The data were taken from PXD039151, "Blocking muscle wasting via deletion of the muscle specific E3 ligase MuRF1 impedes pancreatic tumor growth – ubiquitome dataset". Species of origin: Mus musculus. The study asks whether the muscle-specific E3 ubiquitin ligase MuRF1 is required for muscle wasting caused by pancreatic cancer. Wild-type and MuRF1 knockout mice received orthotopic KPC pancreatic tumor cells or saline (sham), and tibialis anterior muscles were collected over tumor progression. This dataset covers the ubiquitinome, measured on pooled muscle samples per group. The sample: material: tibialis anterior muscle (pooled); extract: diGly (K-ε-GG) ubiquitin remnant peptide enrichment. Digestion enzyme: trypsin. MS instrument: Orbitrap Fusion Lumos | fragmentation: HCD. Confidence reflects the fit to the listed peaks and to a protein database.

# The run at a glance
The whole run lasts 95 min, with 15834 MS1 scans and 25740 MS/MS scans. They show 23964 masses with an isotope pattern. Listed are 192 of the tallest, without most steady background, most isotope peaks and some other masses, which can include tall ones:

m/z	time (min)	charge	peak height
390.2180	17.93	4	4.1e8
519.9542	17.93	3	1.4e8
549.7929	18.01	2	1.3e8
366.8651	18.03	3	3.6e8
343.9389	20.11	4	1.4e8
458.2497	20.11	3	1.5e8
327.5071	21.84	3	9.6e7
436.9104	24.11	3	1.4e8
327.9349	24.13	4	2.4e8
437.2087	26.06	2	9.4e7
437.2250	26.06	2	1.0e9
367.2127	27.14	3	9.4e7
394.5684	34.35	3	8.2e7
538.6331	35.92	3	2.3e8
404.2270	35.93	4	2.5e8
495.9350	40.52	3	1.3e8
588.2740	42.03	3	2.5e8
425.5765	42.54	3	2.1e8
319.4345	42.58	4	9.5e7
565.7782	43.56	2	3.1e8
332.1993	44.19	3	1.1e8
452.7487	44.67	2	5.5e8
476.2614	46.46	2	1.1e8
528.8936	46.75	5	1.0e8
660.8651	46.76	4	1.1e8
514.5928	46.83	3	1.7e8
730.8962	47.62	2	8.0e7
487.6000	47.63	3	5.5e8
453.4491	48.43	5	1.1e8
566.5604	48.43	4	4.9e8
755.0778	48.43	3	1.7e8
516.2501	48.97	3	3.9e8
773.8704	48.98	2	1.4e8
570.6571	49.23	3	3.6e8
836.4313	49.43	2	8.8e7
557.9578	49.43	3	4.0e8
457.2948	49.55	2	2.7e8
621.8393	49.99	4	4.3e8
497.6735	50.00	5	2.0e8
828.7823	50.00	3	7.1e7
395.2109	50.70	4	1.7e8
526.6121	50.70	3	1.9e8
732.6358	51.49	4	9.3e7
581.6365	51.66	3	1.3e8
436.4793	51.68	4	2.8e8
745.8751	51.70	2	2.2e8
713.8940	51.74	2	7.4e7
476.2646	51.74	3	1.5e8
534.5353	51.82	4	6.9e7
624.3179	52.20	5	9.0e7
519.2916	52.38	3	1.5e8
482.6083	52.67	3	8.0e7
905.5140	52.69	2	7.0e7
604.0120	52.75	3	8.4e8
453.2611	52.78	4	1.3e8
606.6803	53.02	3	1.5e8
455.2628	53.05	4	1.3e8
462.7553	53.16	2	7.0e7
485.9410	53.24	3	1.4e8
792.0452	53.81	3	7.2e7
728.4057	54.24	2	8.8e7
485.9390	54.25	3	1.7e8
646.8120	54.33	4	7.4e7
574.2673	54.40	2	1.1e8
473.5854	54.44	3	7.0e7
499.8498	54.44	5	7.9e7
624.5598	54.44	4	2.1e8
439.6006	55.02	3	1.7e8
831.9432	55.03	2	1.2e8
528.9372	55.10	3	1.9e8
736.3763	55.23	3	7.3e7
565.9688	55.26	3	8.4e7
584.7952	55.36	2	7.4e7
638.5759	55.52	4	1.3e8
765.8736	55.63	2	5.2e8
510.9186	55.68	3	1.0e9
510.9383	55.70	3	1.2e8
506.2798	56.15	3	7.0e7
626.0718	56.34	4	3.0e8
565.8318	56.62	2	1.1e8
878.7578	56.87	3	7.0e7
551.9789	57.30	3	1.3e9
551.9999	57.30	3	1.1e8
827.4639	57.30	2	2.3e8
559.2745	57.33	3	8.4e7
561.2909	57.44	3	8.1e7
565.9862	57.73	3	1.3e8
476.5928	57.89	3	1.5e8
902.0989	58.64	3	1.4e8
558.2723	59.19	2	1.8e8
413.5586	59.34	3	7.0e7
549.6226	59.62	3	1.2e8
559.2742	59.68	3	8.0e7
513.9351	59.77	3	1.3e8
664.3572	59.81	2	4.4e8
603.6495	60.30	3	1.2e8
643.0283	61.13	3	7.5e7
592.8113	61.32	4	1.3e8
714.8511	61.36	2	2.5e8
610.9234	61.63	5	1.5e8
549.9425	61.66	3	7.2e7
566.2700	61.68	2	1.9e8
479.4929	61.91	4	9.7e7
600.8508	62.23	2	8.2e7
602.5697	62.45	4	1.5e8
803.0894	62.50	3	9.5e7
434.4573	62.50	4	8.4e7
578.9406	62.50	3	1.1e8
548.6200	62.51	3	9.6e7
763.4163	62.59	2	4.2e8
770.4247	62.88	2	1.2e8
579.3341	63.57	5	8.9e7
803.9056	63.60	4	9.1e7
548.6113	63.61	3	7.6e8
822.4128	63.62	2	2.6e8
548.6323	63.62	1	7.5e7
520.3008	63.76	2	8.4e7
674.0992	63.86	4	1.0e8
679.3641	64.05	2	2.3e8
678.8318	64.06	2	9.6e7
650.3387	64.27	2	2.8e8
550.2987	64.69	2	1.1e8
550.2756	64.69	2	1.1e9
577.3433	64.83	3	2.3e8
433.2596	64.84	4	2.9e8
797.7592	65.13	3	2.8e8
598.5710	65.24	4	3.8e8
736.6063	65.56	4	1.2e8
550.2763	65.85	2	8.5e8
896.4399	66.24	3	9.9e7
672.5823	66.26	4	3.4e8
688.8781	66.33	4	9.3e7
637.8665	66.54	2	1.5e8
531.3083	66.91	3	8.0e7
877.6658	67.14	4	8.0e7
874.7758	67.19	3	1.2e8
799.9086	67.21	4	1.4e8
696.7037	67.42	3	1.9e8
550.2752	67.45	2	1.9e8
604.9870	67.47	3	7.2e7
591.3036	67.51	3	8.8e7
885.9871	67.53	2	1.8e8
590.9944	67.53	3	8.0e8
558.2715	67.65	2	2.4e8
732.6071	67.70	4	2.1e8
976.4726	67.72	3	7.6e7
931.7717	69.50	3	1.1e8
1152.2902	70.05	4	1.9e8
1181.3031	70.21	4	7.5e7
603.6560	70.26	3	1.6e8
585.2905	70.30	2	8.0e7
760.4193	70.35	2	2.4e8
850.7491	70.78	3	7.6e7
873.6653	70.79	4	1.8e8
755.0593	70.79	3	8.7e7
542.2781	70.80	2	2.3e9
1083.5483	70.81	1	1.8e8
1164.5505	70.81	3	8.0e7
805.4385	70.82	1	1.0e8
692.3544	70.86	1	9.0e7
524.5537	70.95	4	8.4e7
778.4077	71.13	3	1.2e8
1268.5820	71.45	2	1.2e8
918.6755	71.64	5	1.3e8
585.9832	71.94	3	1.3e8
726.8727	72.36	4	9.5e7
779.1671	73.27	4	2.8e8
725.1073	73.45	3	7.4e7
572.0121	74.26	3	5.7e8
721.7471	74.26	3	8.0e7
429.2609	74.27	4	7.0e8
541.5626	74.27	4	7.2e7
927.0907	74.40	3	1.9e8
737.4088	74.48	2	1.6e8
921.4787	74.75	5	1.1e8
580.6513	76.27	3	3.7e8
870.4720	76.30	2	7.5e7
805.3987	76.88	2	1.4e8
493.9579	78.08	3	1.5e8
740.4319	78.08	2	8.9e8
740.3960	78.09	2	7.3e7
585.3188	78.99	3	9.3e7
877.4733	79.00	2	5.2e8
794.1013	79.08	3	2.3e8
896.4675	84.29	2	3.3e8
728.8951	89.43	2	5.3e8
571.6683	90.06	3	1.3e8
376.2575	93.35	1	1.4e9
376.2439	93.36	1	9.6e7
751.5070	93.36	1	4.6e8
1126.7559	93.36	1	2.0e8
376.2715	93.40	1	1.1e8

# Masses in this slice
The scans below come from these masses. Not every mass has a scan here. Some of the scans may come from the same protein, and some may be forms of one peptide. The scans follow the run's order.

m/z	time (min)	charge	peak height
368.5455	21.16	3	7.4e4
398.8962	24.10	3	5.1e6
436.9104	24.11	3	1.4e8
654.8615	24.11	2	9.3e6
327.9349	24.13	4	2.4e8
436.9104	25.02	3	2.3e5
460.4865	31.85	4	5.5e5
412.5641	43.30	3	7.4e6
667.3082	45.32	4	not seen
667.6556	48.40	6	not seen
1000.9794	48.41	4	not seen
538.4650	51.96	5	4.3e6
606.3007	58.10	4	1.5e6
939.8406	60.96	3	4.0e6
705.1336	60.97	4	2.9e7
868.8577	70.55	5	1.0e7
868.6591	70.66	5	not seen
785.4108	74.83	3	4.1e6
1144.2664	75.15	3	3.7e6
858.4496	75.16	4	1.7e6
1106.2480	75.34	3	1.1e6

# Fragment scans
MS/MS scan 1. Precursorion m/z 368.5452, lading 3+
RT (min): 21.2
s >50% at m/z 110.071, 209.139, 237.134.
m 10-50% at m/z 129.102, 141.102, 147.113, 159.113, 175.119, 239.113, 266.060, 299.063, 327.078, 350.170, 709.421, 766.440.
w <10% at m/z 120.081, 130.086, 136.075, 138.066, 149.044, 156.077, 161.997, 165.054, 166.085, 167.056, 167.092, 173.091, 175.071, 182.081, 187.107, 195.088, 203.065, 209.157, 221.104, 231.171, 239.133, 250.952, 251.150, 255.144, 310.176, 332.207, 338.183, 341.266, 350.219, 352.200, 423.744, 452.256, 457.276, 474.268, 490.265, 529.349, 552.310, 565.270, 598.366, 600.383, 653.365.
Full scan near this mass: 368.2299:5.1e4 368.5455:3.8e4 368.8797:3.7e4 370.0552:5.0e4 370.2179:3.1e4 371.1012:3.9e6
Leading candidate: VTHLTK[GG]YK (secure)
Interpreted peaks:
ion	m/z
immonium H	110.071
y1-18	129.102
y1-17	130.086
immonium Y	136.075
y1	147.113
y2	310.176
b3	338.183
y6^2	452.256
b5	552.310
y4	653.365
y5	766.440

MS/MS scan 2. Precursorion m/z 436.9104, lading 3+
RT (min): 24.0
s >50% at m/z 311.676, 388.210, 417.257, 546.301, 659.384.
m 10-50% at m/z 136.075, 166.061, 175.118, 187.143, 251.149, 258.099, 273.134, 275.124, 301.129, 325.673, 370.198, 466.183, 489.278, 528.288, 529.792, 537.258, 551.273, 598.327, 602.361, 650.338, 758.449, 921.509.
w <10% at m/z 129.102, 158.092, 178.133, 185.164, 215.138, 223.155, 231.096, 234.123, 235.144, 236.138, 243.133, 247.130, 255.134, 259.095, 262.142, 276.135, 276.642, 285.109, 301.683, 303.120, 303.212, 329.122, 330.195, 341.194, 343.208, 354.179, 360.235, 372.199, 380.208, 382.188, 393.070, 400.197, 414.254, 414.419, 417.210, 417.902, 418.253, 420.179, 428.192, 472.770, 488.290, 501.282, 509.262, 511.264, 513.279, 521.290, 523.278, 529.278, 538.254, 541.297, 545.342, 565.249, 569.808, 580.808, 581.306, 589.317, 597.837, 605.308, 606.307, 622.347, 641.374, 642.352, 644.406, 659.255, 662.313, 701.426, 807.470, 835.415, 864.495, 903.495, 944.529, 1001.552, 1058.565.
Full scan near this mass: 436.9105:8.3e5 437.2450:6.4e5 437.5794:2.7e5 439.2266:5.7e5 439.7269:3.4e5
Leading candidate: IHHYVIEK[GG]R (secure)
Interpreted peaks:
ion	m/z
immonium Y	136.075
y1-17	158.092
y1	175.118
internal-IE-28	215.138
a2	223.155
internal-IE	243.133
internal-HH-28	247.130
b2	251.149
internal-HY-28	273.134
internal-HH	275.124
b4^2	276.135
internal-HY	301.129
b5^2	325.673
y4^2	330.195
b3-18	370.198
b3	388.210
internal-HYV	400.197
y2	417.257
internal-HYVI	513.279
a4	523.278
y3-18	528.288
y3-17	529.278
y7^2	529.792
internal-HHYV	537.258
y3	546.301
b4	551.273
y8-18^2	589.317
y8^2	598.327
a5	622.347
y4-18	641.374
y4-17	642.352
b5	650.338
y4	659.384
y5	758.449
y6-18	903.495
y6	921.509
y7	1058.565

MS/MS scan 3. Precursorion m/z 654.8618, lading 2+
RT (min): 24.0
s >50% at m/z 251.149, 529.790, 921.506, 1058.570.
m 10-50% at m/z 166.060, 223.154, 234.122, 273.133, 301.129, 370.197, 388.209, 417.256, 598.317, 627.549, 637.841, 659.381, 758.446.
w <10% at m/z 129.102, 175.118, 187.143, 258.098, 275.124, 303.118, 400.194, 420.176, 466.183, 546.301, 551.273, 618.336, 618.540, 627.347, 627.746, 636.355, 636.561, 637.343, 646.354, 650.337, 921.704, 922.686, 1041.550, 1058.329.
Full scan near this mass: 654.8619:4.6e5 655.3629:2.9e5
The same neutral mass as scan 2, at another charge and at about the same time. Shared peaks include that scan's y2, y3, y4, y5, y6, y7, y7^2 and y8^2.
Leading candidate: IHHYVIEK[GG]R (secure)
Interpreted peaks:
ion	m/z
y1	175.118
a2	223.154
b2	251.149
internal-HY-28	273.133
internal-HH	275.124
internal-HY	301.129
b3-18	370.197
b3	388.209
internal-HYV	400.194
y2	417.256
y7^2	529.790
y3	546.301
b4	551.273
y8^2	598.317
p-17^2	646.354
b5	650.337
y4	659.381
y5	758.446
y6	921.506
y7-17	1041.550
y7	1058.570

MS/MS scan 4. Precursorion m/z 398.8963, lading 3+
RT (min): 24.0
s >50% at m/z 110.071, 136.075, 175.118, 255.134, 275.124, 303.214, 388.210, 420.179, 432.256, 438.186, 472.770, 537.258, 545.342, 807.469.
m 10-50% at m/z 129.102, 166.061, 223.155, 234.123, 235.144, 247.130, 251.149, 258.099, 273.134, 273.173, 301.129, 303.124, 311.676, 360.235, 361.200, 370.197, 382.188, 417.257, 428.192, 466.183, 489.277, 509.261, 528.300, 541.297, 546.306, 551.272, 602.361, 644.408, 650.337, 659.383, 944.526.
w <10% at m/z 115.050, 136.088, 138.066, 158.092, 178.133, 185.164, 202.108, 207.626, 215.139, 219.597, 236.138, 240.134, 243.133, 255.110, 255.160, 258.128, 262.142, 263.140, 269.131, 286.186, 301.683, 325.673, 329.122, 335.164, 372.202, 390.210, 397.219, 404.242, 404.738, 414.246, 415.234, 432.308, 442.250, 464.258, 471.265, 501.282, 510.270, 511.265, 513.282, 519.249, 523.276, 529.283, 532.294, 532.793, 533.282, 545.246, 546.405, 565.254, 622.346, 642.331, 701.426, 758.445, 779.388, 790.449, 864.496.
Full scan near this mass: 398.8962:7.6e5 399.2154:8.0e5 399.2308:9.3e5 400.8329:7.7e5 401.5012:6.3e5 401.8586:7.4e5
Against scan 3, this peptide measures about 114.04 Da lighter. Recurring here: scan 3's b2, b3, b4, b5 and y1. Shifted by that mass: scan 3's y2 to 303.214, y3 to 432.256, y4 to 545.342, y5 to 644.408, y6 to 807.469.
Leading candidate: IHHYVIEKR (secure)
Interpreted peaks:
ion	m/z
immonium H	110.071
immonium Y	136.075
y1-17	158.092
y1	175.118
y3-18^2	207.626
internal-IE-28	215.139
a2	223.155
internal-YV-28	235.144
internal-IE	243.133
internal-HH-28	247.130
b2	251.149
internal-YV	263.140
internal-HY-28	273.134
y4^2	273.173
internal-HH	275.124
y2-17	286.186
internal-HY	301.129
y2	303.214
b5^2	325.673
y8^3	361.200
b3-18	370.197
b3	388.210
y6^2	404.242
y3-18	414.246
y3-17	415.234
y3	432.256
internal-HHY	438.186
y7-17^2	464.258
y7^2	472.770
internal-HYVI	513.282
a4	523.276
y8-18^2	532.294
y8-18^2 M+1	532.793
internal-HHYV	537.258
y8^2	541.297
y4	545.342
b4	551.272
a5	622.346
y5	644.408
b5	650.337
y6-17	790.449
y6	807.469
y7	944.526

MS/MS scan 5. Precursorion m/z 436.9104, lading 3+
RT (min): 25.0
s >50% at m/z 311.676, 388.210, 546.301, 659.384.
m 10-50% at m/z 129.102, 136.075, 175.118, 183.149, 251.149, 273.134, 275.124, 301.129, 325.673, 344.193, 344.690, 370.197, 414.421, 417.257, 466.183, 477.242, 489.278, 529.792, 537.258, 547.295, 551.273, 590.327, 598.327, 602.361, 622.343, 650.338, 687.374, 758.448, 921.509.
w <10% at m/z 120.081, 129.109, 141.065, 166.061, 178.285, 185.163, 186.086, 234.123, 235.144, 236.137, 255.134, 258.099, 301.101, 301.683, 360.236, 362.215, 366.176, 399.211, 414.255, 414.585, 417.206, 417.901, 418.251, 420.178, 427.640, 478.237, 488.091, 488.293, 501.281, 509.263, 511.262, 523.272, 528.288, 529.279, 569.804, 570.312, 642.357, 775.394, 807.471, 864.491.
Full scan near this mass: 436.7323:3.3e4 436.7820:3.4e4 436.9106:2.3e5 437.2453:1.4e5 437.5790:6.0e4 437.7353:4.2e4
Same precursor as scan 2. Recurring here: scan 2's y1, y2, y3, y4, y5, y6, y7^2 and y8^2.
Leading candidate: IHHYVIEK[GG]R (secure)
Interpreted peaks:
ion	m/z
immonium Y	136.075
y1	175.118
b2	251.149
internal-HY-28	273.134
internal-HH	275.124
internal-HY	301.129
b5^2	325.673
b3-18	370.197
b3	388.210
y2	417.257
y3-18	528.288
y3-17	529.279
y7^2	529.792
internal-HHYV	537.258
y3	546.301
b4	551.273
y8^2	598.327
a5	622.343
y4-17	642.357
b5	650.338
y4	659.384
y5	758.448
y6	921.509

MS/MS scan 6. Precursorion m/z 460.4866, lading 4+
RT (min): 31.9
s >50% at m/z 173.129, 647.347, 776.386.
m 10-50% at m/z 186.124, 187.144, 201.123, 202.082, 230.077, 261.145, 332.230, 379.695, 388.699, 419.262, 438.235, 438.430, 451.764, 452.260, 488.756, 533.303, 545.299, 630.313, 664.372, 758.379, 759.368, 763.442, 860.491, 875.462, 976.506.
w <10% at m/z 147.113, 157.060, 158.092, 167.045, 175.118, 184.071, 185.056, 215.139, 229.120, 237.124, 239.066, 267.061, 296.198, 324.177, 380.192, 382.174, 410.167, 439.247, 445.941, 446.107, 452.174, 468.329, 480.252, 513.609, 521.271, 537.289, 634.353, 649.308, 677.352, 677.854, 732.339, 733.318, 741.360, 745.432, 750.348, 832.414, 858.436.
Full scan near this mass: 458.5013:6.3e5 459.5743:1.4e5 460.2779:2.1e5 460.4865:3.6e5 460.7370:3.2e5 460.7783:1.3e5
Leading candidate: NDAGKYTLTVENNSGKK (secure)
Interpreted peaks:
ion	m/z
y1	147.113
internal-TV-28	173.129
internal-GK	186.124
internal-TL-28	187.144
internal-TV	201.123
a2	202.082
internal-TL	215.139
internal-VE	229.120
b2	230.077
y6^2	324.177
y3	332.230
y7-18^2	379.695
y7^2	388.699
y4	419.262
y8^2	438.235
y9^2	488.756
y14^3	513.609
y5	533.303
y15^3	537.289
y10^2	545.299
y6-17	630.313
y6	647.347
y12^2	677.352
y12^2 M+1	677.854
b7-18	732.339
b7-17	733.318
b7	750.348
y7-18	758.379
y7-17	759.368
y7	776.386
y8-17	858.436
y8	875.462
y9	976.506

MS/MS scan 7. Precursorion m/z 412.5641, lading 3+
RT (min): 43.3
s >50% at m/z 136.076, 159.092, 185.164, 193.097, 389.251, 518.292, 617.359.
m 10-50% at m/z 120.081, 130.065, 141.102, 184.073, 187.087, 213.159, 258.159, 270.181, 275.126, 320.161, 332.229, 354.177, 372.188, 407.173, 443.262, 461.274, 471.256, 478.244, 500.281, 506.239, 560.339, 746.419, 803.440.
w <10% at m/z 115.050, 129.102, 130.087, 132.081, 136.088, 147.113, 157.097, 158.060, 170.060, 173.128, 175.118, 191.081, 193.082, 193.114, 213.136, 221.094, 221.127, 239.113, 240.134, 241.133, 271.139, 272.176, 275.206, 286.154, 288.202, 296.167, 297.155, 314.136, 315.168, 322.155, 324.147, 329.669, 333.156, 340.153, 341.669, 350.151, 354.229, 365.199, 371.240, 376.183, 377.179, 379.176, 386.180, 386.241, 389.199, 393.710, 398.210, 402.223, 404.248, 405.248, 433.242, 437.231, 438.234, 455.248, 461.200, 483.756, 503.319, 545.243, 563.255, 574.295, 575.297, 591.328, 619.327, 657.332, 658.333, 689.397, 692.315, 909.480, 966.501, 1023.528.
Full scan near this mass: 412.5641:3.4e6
Leading candidate: IVGYWVEK[GG]K (secure)
Interpreted peaks:
ion	m/z
y1-18	129.102
y1-17	130.087
immonium Y	136.076
y1	147.113
internal-VG	157.097
immonium W	159.092
a2	185.164
internal-GY-28	193.097
b2	213.159
internal-GY	221.094
internal-WV-28	258.159
b3	270.181
internal-WV	286.154
internal-VGY	320.161
internal-YW-28	322.155
internal-YW	350.151
internal-EK[GG]-18	354.177
y2-18	371.240
internal-EK[GG]	372.188
y2	389.251
y5-17^2	393.710
y5^2	402.223
a4	405.248
internal-GYW	407.173
b4	433.242
internal-VEK[GG]	471.256
y6^2	483.756
y3-18	500.281
internal-VGYW	506.239
y3	518.292
a5	591.328
y4	617.359
b5	619.327
internal-WVEK[GG]	657.332
y5	803.440
y6	966.501
y7	1023.528

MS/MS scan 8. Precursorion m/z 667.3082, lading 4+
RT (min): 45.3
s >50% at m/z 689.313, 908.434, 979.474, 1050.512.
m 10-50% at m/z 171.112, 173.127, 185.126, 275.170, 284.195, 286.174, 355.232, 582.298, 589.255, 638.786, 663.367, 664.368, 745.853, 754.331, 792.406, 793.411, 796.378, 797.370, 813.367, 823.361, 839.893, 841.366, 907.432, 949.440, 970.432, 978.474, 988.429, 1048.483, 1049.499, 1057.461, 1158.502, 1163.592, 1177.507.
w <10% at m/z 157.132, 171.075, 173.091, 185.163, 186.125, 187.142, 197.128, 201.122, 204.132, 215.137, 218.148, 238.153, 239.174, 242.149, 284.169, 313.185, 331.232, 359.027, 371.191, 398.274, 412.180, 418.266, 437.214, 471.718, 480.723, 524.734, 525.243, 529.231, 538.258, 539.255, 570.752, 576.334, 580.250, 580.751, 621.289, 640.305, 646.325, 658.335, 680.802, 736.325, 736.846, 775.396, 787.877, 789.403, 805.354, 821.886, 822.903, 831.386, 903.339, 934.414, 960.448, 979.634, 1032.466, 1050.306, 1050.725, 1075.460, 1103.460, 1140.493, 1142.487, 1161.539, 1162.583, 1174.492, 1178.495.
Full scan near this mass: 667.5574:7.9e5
Leading candidate: ADIHTTDSFSTLTVENC[Carbamidomethyl]NRNDAGK (secure)
Interpreted peaks:
ion	m/z
y2-18	186.125
y2	204.132
y3	275.170
b8-18^2	412.180
b4	437.214
y9^2	524.734
b10-18^2	529.231
b5	538.258
y10-18^2	580.250
y10-17^2	580.751
y10^2	589.255
b6-18	621.289
y11^2	638.786
y12-17^2	680.802
y12^2	689.313
b7-18	736.325
y13-18^2	736.846
y13^2	745.853
b7	754.331
y14-17^2	787.877
y14^2	796.378
a8	813.367
b8-18	823.361
y15-17^2	831.386
y15^2	839.893
b8	841.366
y8	934.414
b9-18	970.432
b9	988.429
b10-18	1057.461
b10	1075.460
b11-18	1158.502
y10	1177.507
Likely also present: GILAADESTGSIAK, charge 2, m/z 666.85; its peaks: b2 171.112, y2 218.148, b3 284.195, y3 331.232, b4 355.232, y4 418.266, y6 576.334, y7 663.367, y8 792.406, y9 907.432, y10 978.474

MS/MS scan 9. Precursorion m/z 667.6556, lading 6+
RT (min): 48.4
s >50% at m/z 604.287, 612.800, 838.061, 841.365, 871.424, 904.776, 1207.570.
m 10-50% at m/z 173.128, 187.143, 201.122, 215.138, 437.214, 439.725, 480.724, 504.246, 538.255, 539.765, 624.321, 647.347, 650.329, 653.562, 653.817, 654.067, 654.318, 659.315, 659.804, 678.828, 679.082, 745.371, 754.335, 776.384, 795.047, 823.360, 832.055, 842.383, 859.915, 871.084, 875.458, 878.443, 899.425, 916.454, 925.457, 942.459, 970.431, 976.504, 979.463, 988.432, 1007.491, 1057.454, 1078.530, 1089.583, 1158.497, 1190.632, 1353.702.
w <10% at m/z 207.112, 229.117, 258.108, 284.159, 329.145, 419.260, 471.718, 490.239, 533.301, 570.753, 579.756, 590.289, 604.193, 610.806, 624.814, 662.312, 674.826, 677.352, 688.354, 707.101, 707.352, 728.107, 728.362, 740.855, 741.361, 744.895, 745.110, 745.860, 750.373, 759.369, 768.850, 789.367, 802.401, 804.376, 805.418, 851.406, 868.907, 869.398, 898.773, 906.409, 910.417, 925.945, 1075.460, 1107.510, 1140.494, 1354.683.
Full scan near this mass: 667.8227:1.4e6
Relative to scan 8, the neutral mass is about 1334.69 Da heavier. Shared peaks include scan 8's b4, b5, b7, b8, b9 and b10.
Leading candidate: ADIHTTDSFSTLTVENC[Carbamidomethyl]NRNDAGKYTLTVENNSGKK (secure)
Interpreted peaks:
ion	m/z
y4	419.260
b4	437.214
y5	533.301
b5	538.255
b11-18^2	579.756
y6	647.347
y12^2	677.352
b14^2	745.371
b7	754.335
y7-17	759.369
y7	776.384
y21^3	795.047
y15^2	805.418
b8-18	823.360
y22^3	838.061
b8	841.365
y23^3	871.084
y23^3 M+1	871.424
y8	875.458
y24^3	904.776
y25^3	942.459
b9-18	970.431
y9	976.504
b9	988.432
b10-18	1057.454
b10	1075.460
y10	1089.583
b11-18	1158.497
y11	1190.632
y12	1353.702

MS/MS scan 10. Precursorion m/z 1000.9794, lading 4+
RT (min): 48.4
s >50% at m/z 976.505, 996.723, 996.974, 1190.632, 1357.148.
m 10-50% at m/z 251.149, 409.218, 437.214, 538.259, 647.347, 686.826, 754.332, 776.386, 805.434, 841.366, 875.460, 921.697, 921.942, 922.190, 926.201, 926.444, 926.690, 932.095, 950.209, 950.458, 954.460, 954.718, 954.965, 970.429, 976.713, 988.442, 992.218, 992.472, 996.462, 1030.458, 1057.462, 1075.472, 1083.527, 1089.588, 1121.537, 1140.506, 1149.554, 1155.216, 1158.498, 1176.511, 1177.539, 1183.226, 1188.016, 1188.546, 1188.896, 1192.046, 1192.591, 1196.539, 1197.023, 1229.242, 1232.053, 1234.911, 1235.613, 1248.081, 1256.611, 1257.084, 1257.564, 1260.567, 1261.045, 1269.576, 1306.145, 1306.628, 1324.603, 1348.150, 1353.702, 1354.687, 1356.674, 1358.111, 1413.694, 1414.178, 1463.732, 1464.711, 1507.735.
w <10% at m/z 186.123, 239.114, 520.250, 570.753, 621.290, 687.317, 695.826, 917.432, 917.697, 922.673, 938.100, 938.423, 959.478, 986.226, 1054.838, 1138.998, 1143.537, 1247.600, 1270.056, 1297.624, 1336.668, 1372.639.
Same neutral mass as scan 9, in a different charge state and at about the same time. Shared peaks include that scan's y6, y7, y8, y9, y10, y11, y12 and y15^2.
Leading candidate: ADIHTTDSFSTLTVENC[Carbamidomethyl]NRNDAGKYTLTVENNSGKK (secure)
Interpreted peaks:
ion	m/z
internal-GK	186.123
internal-HT	239.114
internal-IH	251.149
a4	409.218
b4	437.214
b5-18	520.250
b5	538.259
b6-18	621.290
y6	647.347
b13-18^2	686.826
b13^2	695.826
b7	754.332
y7	776.386
y15^2	805.434
b8	841.366
y8	875.460
b17-17^2	938.423
y34^4	954.460
y34^4 M+1	954.718
y34^4 M+2	954.965
y9-17	959.478
b9-18	970.429
y9	976.505
b9	988.442
p-18^4	996.462
p-17^4	996.723
p-17^4 M+1	996.974
b10-18	1057.462
b10	1075.472
y10	1089.588
y30^3	1121.537
b20^2	1138.998
y31^3	1155.216
b11-18	1158.498
b11	1176.511
b21-17^2	1188.016
y32^3	1188.896
y11	1190.632
b21^2	1196.539
b22^2	1232.053
y22-18^2	1247.600
y22-17^2	1248.081
y22^2	1256.611
b23^2	1260.567
y23-17^2	1297.624
y23^2	1306.145
b24^2	1324.603
y12-17	1336.668
y24-17^2	1348.150
y12	1353.702
y24^2	1356.674
b13-18	1372.639
y26^2	1463.732

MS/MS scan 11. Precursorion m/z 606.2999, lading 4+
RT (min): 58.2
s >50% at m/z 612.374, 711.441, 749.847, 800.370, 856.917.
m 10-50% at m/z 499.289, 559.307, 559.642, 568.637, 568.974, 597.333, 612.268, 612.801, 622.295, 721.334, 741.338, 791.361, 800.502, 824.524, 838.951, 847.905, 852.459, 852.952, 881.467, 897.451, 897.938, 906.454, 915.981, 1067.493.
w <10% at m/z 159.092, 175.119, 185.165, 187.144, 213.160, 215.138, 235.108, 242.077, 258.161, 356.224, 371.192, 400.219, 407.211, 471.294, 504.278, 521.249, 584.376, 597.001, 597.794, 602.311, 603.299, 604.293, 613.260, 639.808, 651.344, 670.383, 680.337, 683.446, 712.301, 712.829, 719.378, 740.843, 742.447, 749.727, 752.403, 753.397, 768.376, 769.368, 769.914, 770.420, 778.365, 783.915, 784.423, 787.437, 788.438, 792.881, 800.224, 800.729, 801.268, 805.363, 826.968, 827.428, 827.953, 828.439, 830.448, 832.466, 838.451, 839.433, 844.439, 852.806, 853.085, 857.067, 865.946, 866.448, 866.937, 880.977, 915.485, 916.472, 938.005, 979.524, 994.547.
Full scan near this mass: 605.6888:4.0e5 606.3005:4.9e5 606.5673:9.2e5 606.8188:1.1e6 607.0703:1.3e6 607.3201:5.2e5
Leading candidate: GSDFWVEAGHTK[GG]QLTFTVER (probable)
Interpreted peaks:
ion	m/z
immonium W	159.092
y1	175.119
b3-18	242.077
y4	504.278
y5	651.344
y6	752.403
y14^2	865.946
y14^2 M+1	866.448
y15^2	915.485
y15^2 M+1	915.981

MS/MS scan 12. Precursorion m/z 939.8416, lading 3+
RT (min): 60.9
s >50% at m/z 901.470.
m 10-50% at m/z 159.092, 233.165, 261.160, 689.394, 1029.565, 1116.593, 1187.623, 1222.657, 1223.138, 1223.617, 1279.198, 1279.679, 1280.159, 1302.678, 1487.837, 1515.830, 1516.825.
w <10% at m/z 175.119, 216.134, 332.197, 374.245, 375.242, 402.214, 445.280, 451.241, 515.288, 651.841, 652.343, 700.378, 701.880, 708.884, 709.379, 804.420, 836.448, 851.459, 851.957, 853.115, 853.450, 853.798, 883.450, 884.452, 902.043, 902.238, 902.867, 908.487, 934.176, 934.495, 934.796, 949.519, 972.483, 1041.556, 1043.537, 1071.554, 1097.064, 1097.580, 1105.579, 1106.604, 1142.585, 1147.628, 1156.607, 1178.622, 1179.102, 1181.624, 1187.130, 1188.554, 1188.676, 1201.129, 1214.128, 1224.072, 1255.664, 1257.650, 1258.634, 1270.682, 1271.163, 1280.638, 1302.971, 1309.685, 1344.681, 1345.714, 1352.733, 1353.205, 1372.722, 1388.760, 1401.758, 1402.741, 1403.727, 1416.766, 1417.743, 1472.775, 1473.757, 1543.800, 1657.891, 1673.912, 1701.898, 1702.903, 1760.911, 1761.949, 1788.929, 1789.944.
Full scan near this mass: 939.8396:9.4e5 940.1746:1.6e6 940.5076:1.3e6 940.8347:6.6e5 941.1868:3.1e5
Leading candidate: LFIAYQGRPTPTAVWSKPDSNLSIR (secure)
Interpreted peaks:
ion	m/z
immonium W	159.092
y1	175.119
internal-SK	216.134
a2	233.165
b2	261.160
internal-FIA	332.197
b3	374.245
y3	375.242
internal-WSK	402.214
b4	445.280
y8^2	451.241
y9^2	515.288
y11^2	651.841
y11^2 M+1	652.343
y6	689.394
b13-17^2	700.378
b13^2	708.884
b13^2 M+1	709.379
y7	804.420
b15^2	851.459
b15^2 M+1	851.957
y8-18	883.450
y8-17	884.452
y8	901.470
p-17^3	934.176
b8	949.519
y9	1029.565
y19^2	1041.556
y20-17^2	1097.064
y20^2	1105.579
y10	1116.593
b10	1147.628
b21-18^2	1156.607
y21-17^2	1178.622
y21^2	1187.130
y21^2 M+1	1187.623
y22-17^2	1214.128
y22^2	1222.657
y23-17^2	1270.682
y23^2	1279.198
y11	1302.678
b12	1345.714
y24^2	1352.733
a13	1388.760
y12	1401.758
b13	1416.766
y13	1472.775
a14	1487.837
b14	1515.830
b14 M+1	1516.825
a15	1673.912
b15	1701.898
b15 M+1	1702.903
b16	1788.929
b16 M+1	1789.944

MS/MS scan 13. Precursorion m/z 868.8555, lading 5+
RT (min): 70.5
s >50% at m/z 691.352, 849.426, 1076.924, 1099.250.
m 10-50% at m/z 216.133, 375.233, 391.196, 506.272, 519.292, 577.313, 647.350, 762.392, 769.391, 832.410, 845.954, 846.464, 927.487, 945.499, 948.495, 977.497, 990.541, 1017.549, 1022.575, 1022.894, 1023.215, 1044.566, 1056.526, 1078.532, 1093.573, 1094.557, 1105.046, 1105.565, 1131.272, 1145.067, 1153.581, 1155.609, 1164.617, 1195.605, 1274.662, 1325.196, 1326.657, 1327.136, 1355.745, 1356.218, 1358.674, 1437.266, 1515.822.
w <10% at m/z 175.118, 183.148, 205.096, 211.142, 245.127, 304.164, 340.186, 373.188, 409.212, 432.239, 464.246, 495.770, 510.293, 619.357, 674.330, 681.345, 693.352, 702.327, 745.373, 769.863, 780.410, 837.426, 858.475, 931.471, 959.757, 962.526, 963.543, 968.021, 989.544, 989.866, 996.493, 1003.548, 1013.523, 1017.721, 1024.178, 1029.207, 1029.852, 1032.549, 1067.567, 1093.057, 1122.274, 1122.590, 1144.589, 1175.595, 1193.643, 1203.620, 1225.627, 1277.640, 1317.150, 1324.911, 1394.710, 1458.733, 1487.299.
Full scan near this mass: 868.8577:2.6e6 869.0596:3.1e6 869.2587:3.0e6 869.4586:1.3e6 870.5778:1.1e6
Leading candidate: FGVSKPLESVPIVAEHPFVPPSAPTRPEVYYVSANAMSIR picked at isotope +1 (probable)
Interpreted peaks:
ion	m/z
y1	175.118
internal-PL-28	183.148
b2	205.096
internal-PL	211.142
internal-SK	216.133
y4-17^2	245.127
b3	304.164
internal-PLE	340.186
b4-18	373.188
y3	375.233
b4	391.196
b9-18^2	464.246
y4	506.272
internal-PIVAE	510.293
b5	519.292
y5	577.313
b12-17^2	619.357
internal-PIVAEH	647.350
y6-17	674.330
y6	691.352
y7-17	745.373
y7	762.392
y21^3	769.391
y8-17	832.410
b16^2	845.954
b16^2 M+1	846.464
y8	849.426
b8	858.475
b9-18	927.487
y9-17	931.471
b9	945.499
y9	948.495
b18^2	968.021
y17^2	977.497
b28^3	989.544
b19^2	1017.549
y28^3	1029.207
b10	1044.566
y19^2	1056.526
b30^3	1076.924
y30^3	1099.250
y20^2	1105.046
b31^3	1131.272
y21-18^2	1144.589
y21-17^2	1145.067
y21^2	1153.581
b23^2	1193.643
y24^2	1325.196

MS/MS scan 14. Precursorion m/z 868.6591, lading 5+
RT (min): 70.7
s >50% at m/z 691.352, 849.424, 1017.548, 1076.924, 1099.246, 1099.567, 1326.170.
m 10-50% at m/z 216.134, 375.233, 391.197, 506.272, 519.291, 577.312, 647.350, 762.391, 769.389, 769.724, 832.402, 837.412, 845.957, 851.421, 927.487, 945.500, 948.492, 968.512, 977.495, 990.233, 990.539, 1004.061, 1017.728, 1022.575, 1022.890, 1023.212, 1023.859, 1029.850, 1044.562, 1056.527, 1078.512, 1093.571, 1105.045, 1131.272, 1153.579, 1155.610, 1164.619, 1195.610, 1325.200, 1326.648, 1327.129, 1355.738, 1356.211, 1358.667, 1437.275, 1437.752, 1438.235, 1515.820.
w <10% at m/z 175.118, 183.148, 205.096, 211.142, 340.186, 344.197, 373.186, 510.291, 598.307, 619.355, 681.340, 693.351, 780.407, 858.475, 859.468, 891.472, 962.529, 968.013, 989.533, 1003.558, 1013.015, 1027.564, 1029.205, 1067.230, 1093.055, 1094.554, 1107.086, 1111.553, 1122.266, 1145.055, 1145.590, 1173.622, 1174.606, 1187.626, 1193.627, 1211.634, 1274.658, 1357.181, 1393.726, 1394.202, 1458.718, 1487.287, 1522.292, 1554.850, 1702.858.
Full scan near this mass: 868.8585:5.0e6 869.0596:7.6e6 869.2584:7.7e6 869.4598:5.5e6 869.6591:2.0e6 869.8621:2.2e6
Leading candidate: FGVSKPLESVPIVAEHPFVPPSAPTRPEVYYVSANAMSIR (secure)
Interpreted peaks:
ion	m/z
y1	175.118
internal-PL-28	183.148
b2	205.096
internal-PL	211.142
internal-SK	216.134
internal-PLE	340.186
internal-PFV	344.197
b4-18	373.186
y3	375.233
b4	391.197
y4	506.272
internal-PIVAE	510.291
b5	519.291
y5	577.312
b12-17^2	619.355
internal-PIVAEH	647.350
y6	691.352
y7	762.391
y21^3	769.389
y21^3 M+1	769.724
y8-17	832.402
b16^2	845.957
y8	849.424
y23^3	851.421
b8	858.475
b9-18	927.487
b9	945.500
y9	948.492
b18^2	968.013
b18^2 M+1	968.512
y17^2	977.495
b28^3	989.533
y18^2	1013.015
b19^2	1017.548
y28^3	1029.205
b10	1044.562
y19^2	1056.527
b30^3	1076.924
y30^3	1099.246
y20^2	1105.045
y10	1111.553
b31^3	1131.272
y21-17^2	1145.055
y21^2	1153.579
b23^2	1193.627
y24^2	1325.200
y25^2	1393.726

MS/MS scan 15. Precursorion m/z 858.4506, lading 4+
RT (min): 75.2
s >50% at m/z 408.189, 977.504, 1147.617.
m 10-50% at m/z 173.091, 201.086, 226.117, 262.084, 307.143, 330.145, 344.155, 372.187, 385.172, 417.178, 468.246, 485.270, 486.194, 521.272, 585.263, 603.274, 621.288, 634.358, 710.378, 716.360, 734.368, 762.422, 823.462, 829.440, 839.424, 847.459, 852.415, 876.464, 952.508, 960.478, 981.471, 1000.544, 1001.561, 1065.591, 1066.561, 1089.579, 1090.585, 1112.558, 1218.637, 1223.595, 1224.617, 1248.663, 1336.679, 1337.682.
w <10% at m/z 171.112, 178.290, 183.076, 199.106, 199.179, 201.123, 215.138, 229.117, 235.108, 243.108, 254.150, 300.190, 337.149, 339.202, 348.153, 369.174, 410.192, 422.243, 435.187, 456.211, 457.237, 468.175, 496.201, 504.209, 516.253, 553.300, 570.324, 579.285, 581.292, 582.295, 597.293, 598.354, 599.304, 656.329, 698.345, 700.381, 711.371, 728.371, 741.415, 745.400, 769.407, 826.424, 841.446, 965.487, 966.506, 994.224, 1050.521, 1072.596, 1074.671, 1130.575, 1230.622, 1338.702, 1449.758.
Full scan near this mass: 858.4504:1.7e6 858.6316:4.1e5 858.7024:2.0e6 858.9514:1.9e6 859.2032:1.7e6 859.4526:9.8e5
Leading candidate: EAFSSVIIK[GG]EPQIEPTADLTGITNQLITC[Carbamidomethyl]K (secure)
Interpreted peaks:
ion	m/z
internal-GI	171.112
a2	173.091
b2-18	183.076
internal-PT	199.106
b2	201.086
internal-DL-28	201.123
internal-LT	215.138
internal-PQ	226.117
internal-DL	229.117
internal-FS	235.108
internal-NQ	243.108
internal-TC[Carbamidomethyl]	262.084
internal-SVI	300.190
y2	307.143
b3-18	330.145
internal-PQI	339.202
internal-TNQ	344.155
b3	348.153
internal-K[GG]E	372.187
internal-PTAD	385.172
y3	408.189
b4-18	417.178
b4	435.187
internal-ITNQ	457.237
internal-EPQI	468.246
internal-IK[GG]E	485.270
b5-18	504.209
y4	521.272
internal-K[GG]EPQ	597.293
internal-IIK[GG]E	598.354
internal-PTADLT	599.304
b6-18	603.274
b6	621.288
y5	634.358
b7-18	716.360
b7	734.368
y6-17	745.400
y6	762.422
b8-18	829.440
b8	847.459
y7	876.464
y8-17	960.478
y8	977.504
y9-18	1072.596
b9	1089.579
y9	1090.585
y10-17	1130.575
y10	1147.617
b10	1218.637
y11	1248.663

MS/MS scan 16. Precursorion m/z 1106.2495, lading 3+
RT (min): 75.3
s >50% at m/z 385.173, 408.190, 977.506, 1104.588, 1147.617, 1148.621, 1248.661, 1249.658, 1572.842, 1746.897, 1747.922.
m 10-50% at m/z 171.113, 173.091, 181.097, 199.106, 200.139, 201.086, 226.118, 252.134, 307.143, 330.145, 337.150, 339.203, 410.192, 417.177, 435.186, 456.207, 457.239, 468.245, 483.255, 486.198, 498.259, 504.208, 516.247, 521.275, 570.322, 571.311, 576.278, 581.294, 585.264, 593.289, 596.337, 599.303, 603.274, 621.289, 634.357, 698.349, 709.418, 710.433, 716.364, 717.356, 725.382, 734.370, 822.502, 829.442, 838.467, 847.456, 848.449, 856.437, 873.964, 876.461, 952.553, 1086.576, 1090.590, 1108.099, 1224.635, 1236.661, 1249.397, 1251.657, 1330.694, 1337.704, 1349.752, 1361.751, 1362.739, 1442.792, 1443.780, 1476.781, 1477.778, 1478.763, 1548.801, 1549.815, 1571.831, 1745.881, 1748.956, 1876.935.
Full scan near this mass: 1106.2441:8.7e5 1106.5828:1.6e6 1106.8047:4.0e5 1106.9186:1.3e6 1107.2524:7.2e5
Relative to scan 15, this peptide measures about 114.05 Da lighter. Recurring here: scan 15's y3, y4, y5, y7, y8, y9, y10 and y11. Moved by the same mass: that scan's b10 to 1104.588.
Leading candidate: EAFSSVIIKEPQIEPTADLTGITNQLITC[Carbamidomethyl]K (secure)
Interpreted peaks:
ion	m/z
internal-GI	171.113
a2	173.091
internal-PT-18	181.097
internal-PT	199.106
b2	201.086
internal-PQ	226.118
y4-18^2	252.134
y2	307.143
b3-18	330.145
internal-PQI	339.203
internal-PTAD	385.173
y3	408.190
b4-18	417.177
b4	435.186
internal-ITNQ	457.239
internal-EPQI	468.245
internal-KEPQ	483.255
internal-PTADL	498.259
b5-18	504.208
y4	521.275
a6	593.289
internal-PTADLT	599.303
b6-18	603.274
b6	621.289
y5	634.357
b7-18	716.364
b7	734.370
b8-18	829.442
b8	847.456
y7	876.461
y8	977.506
b10-18	1086.576
y9	1090.590
b10	1104.588
y10	1147.617
y10 M+1	1148.621
y11	1248.661
y11 M+1	1249.658
y12	1361.751
b13	1442.792
y13	1476.781
y13 M+1	1477.778
y28-18^2	1549.815
b14	1571.831
b14 M+1	1572.842

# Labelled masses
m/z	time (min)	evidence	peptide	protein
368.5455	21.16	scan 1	VTHLTK[GG]YK	Ttn
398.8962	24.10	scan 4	IHHYVIEKR	Ttn
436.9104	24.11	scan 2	IHHYVIEK[GG]R	Ttn
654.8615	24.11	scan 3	IHHYVIEK[GG]R	Ttn
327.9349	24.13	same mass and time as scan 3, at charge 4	IHHYVIEK[GG]R	Ttn
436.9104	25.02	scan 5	IHHYVIEK[GG]R	Ttn
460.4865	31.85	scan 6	NDAGKYTLTVENNSGKK	Ttn
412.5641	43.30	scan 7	IVGYWVEK[GG]K	Ttn
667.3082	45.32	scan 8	ADIHTTDSFSTLTVENC[Carbamidomethyl]NRNDAGK	Ttn
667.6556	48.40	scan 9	ADIHTTDSFSTLTVENC[Carbamidomethyl]NRNDAGKYTLTVENNSGKK	Ttn
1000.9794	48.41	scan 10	ADIHTTDSFSTLTVENC[Carbamidomethyl]NRNDAGKYTLTVENNSGKK	Ttn
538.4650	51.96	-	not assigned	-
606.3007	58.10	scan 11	GSDFWVEAGHTK[GG]QLTFTVER	Ttn
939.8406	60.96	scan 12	LFIAYQGRPTPTAVWSKPDSNLSIR	Ttn
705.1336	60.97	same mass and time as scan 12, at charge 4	LFIAYQGRPTPTAVWSKPDSNLSIR	Ttn
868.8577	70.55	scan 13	FGVSKPLESVPIVAEHPFVPPSAPTRPEVYYVSANAMSIR picked at isotope +1	Ttn
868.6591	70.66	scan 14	FGVSKPLESVPIVAEHPFVPPSAPTRPEVYYVSANAMSIR	Ttn
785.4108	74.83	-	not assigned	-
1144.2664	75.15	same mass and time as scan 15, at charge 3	EAFSSVIIK[GG]EPQIEPTADLTGITNQLITC[Carbamidomethyl]K	Ttn
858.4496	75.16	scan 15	EAFSSVIIK[GG]EPQIEPTADLTGITNQLITC[Carbamidomethyl]K	Ttn
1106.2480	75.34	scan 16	EAFSSVIIKEPQIEPTADLTGITNQLITC[Carbamidomethyl]K	Ttn

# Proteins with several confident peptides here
- Scans 1, 2, 3, 4, 5, 6, 7, 8, 9, 10, 11, 12, 13, 14, 15 and 16: 10 peptides of Titin (Ttn, A2ASS6). These scans cover residues 30166-30226, 30269-30277, 30377-30396, 30420-30449, 30591-30598, 30610-30649 and 30661-30669 of its 35213 residues.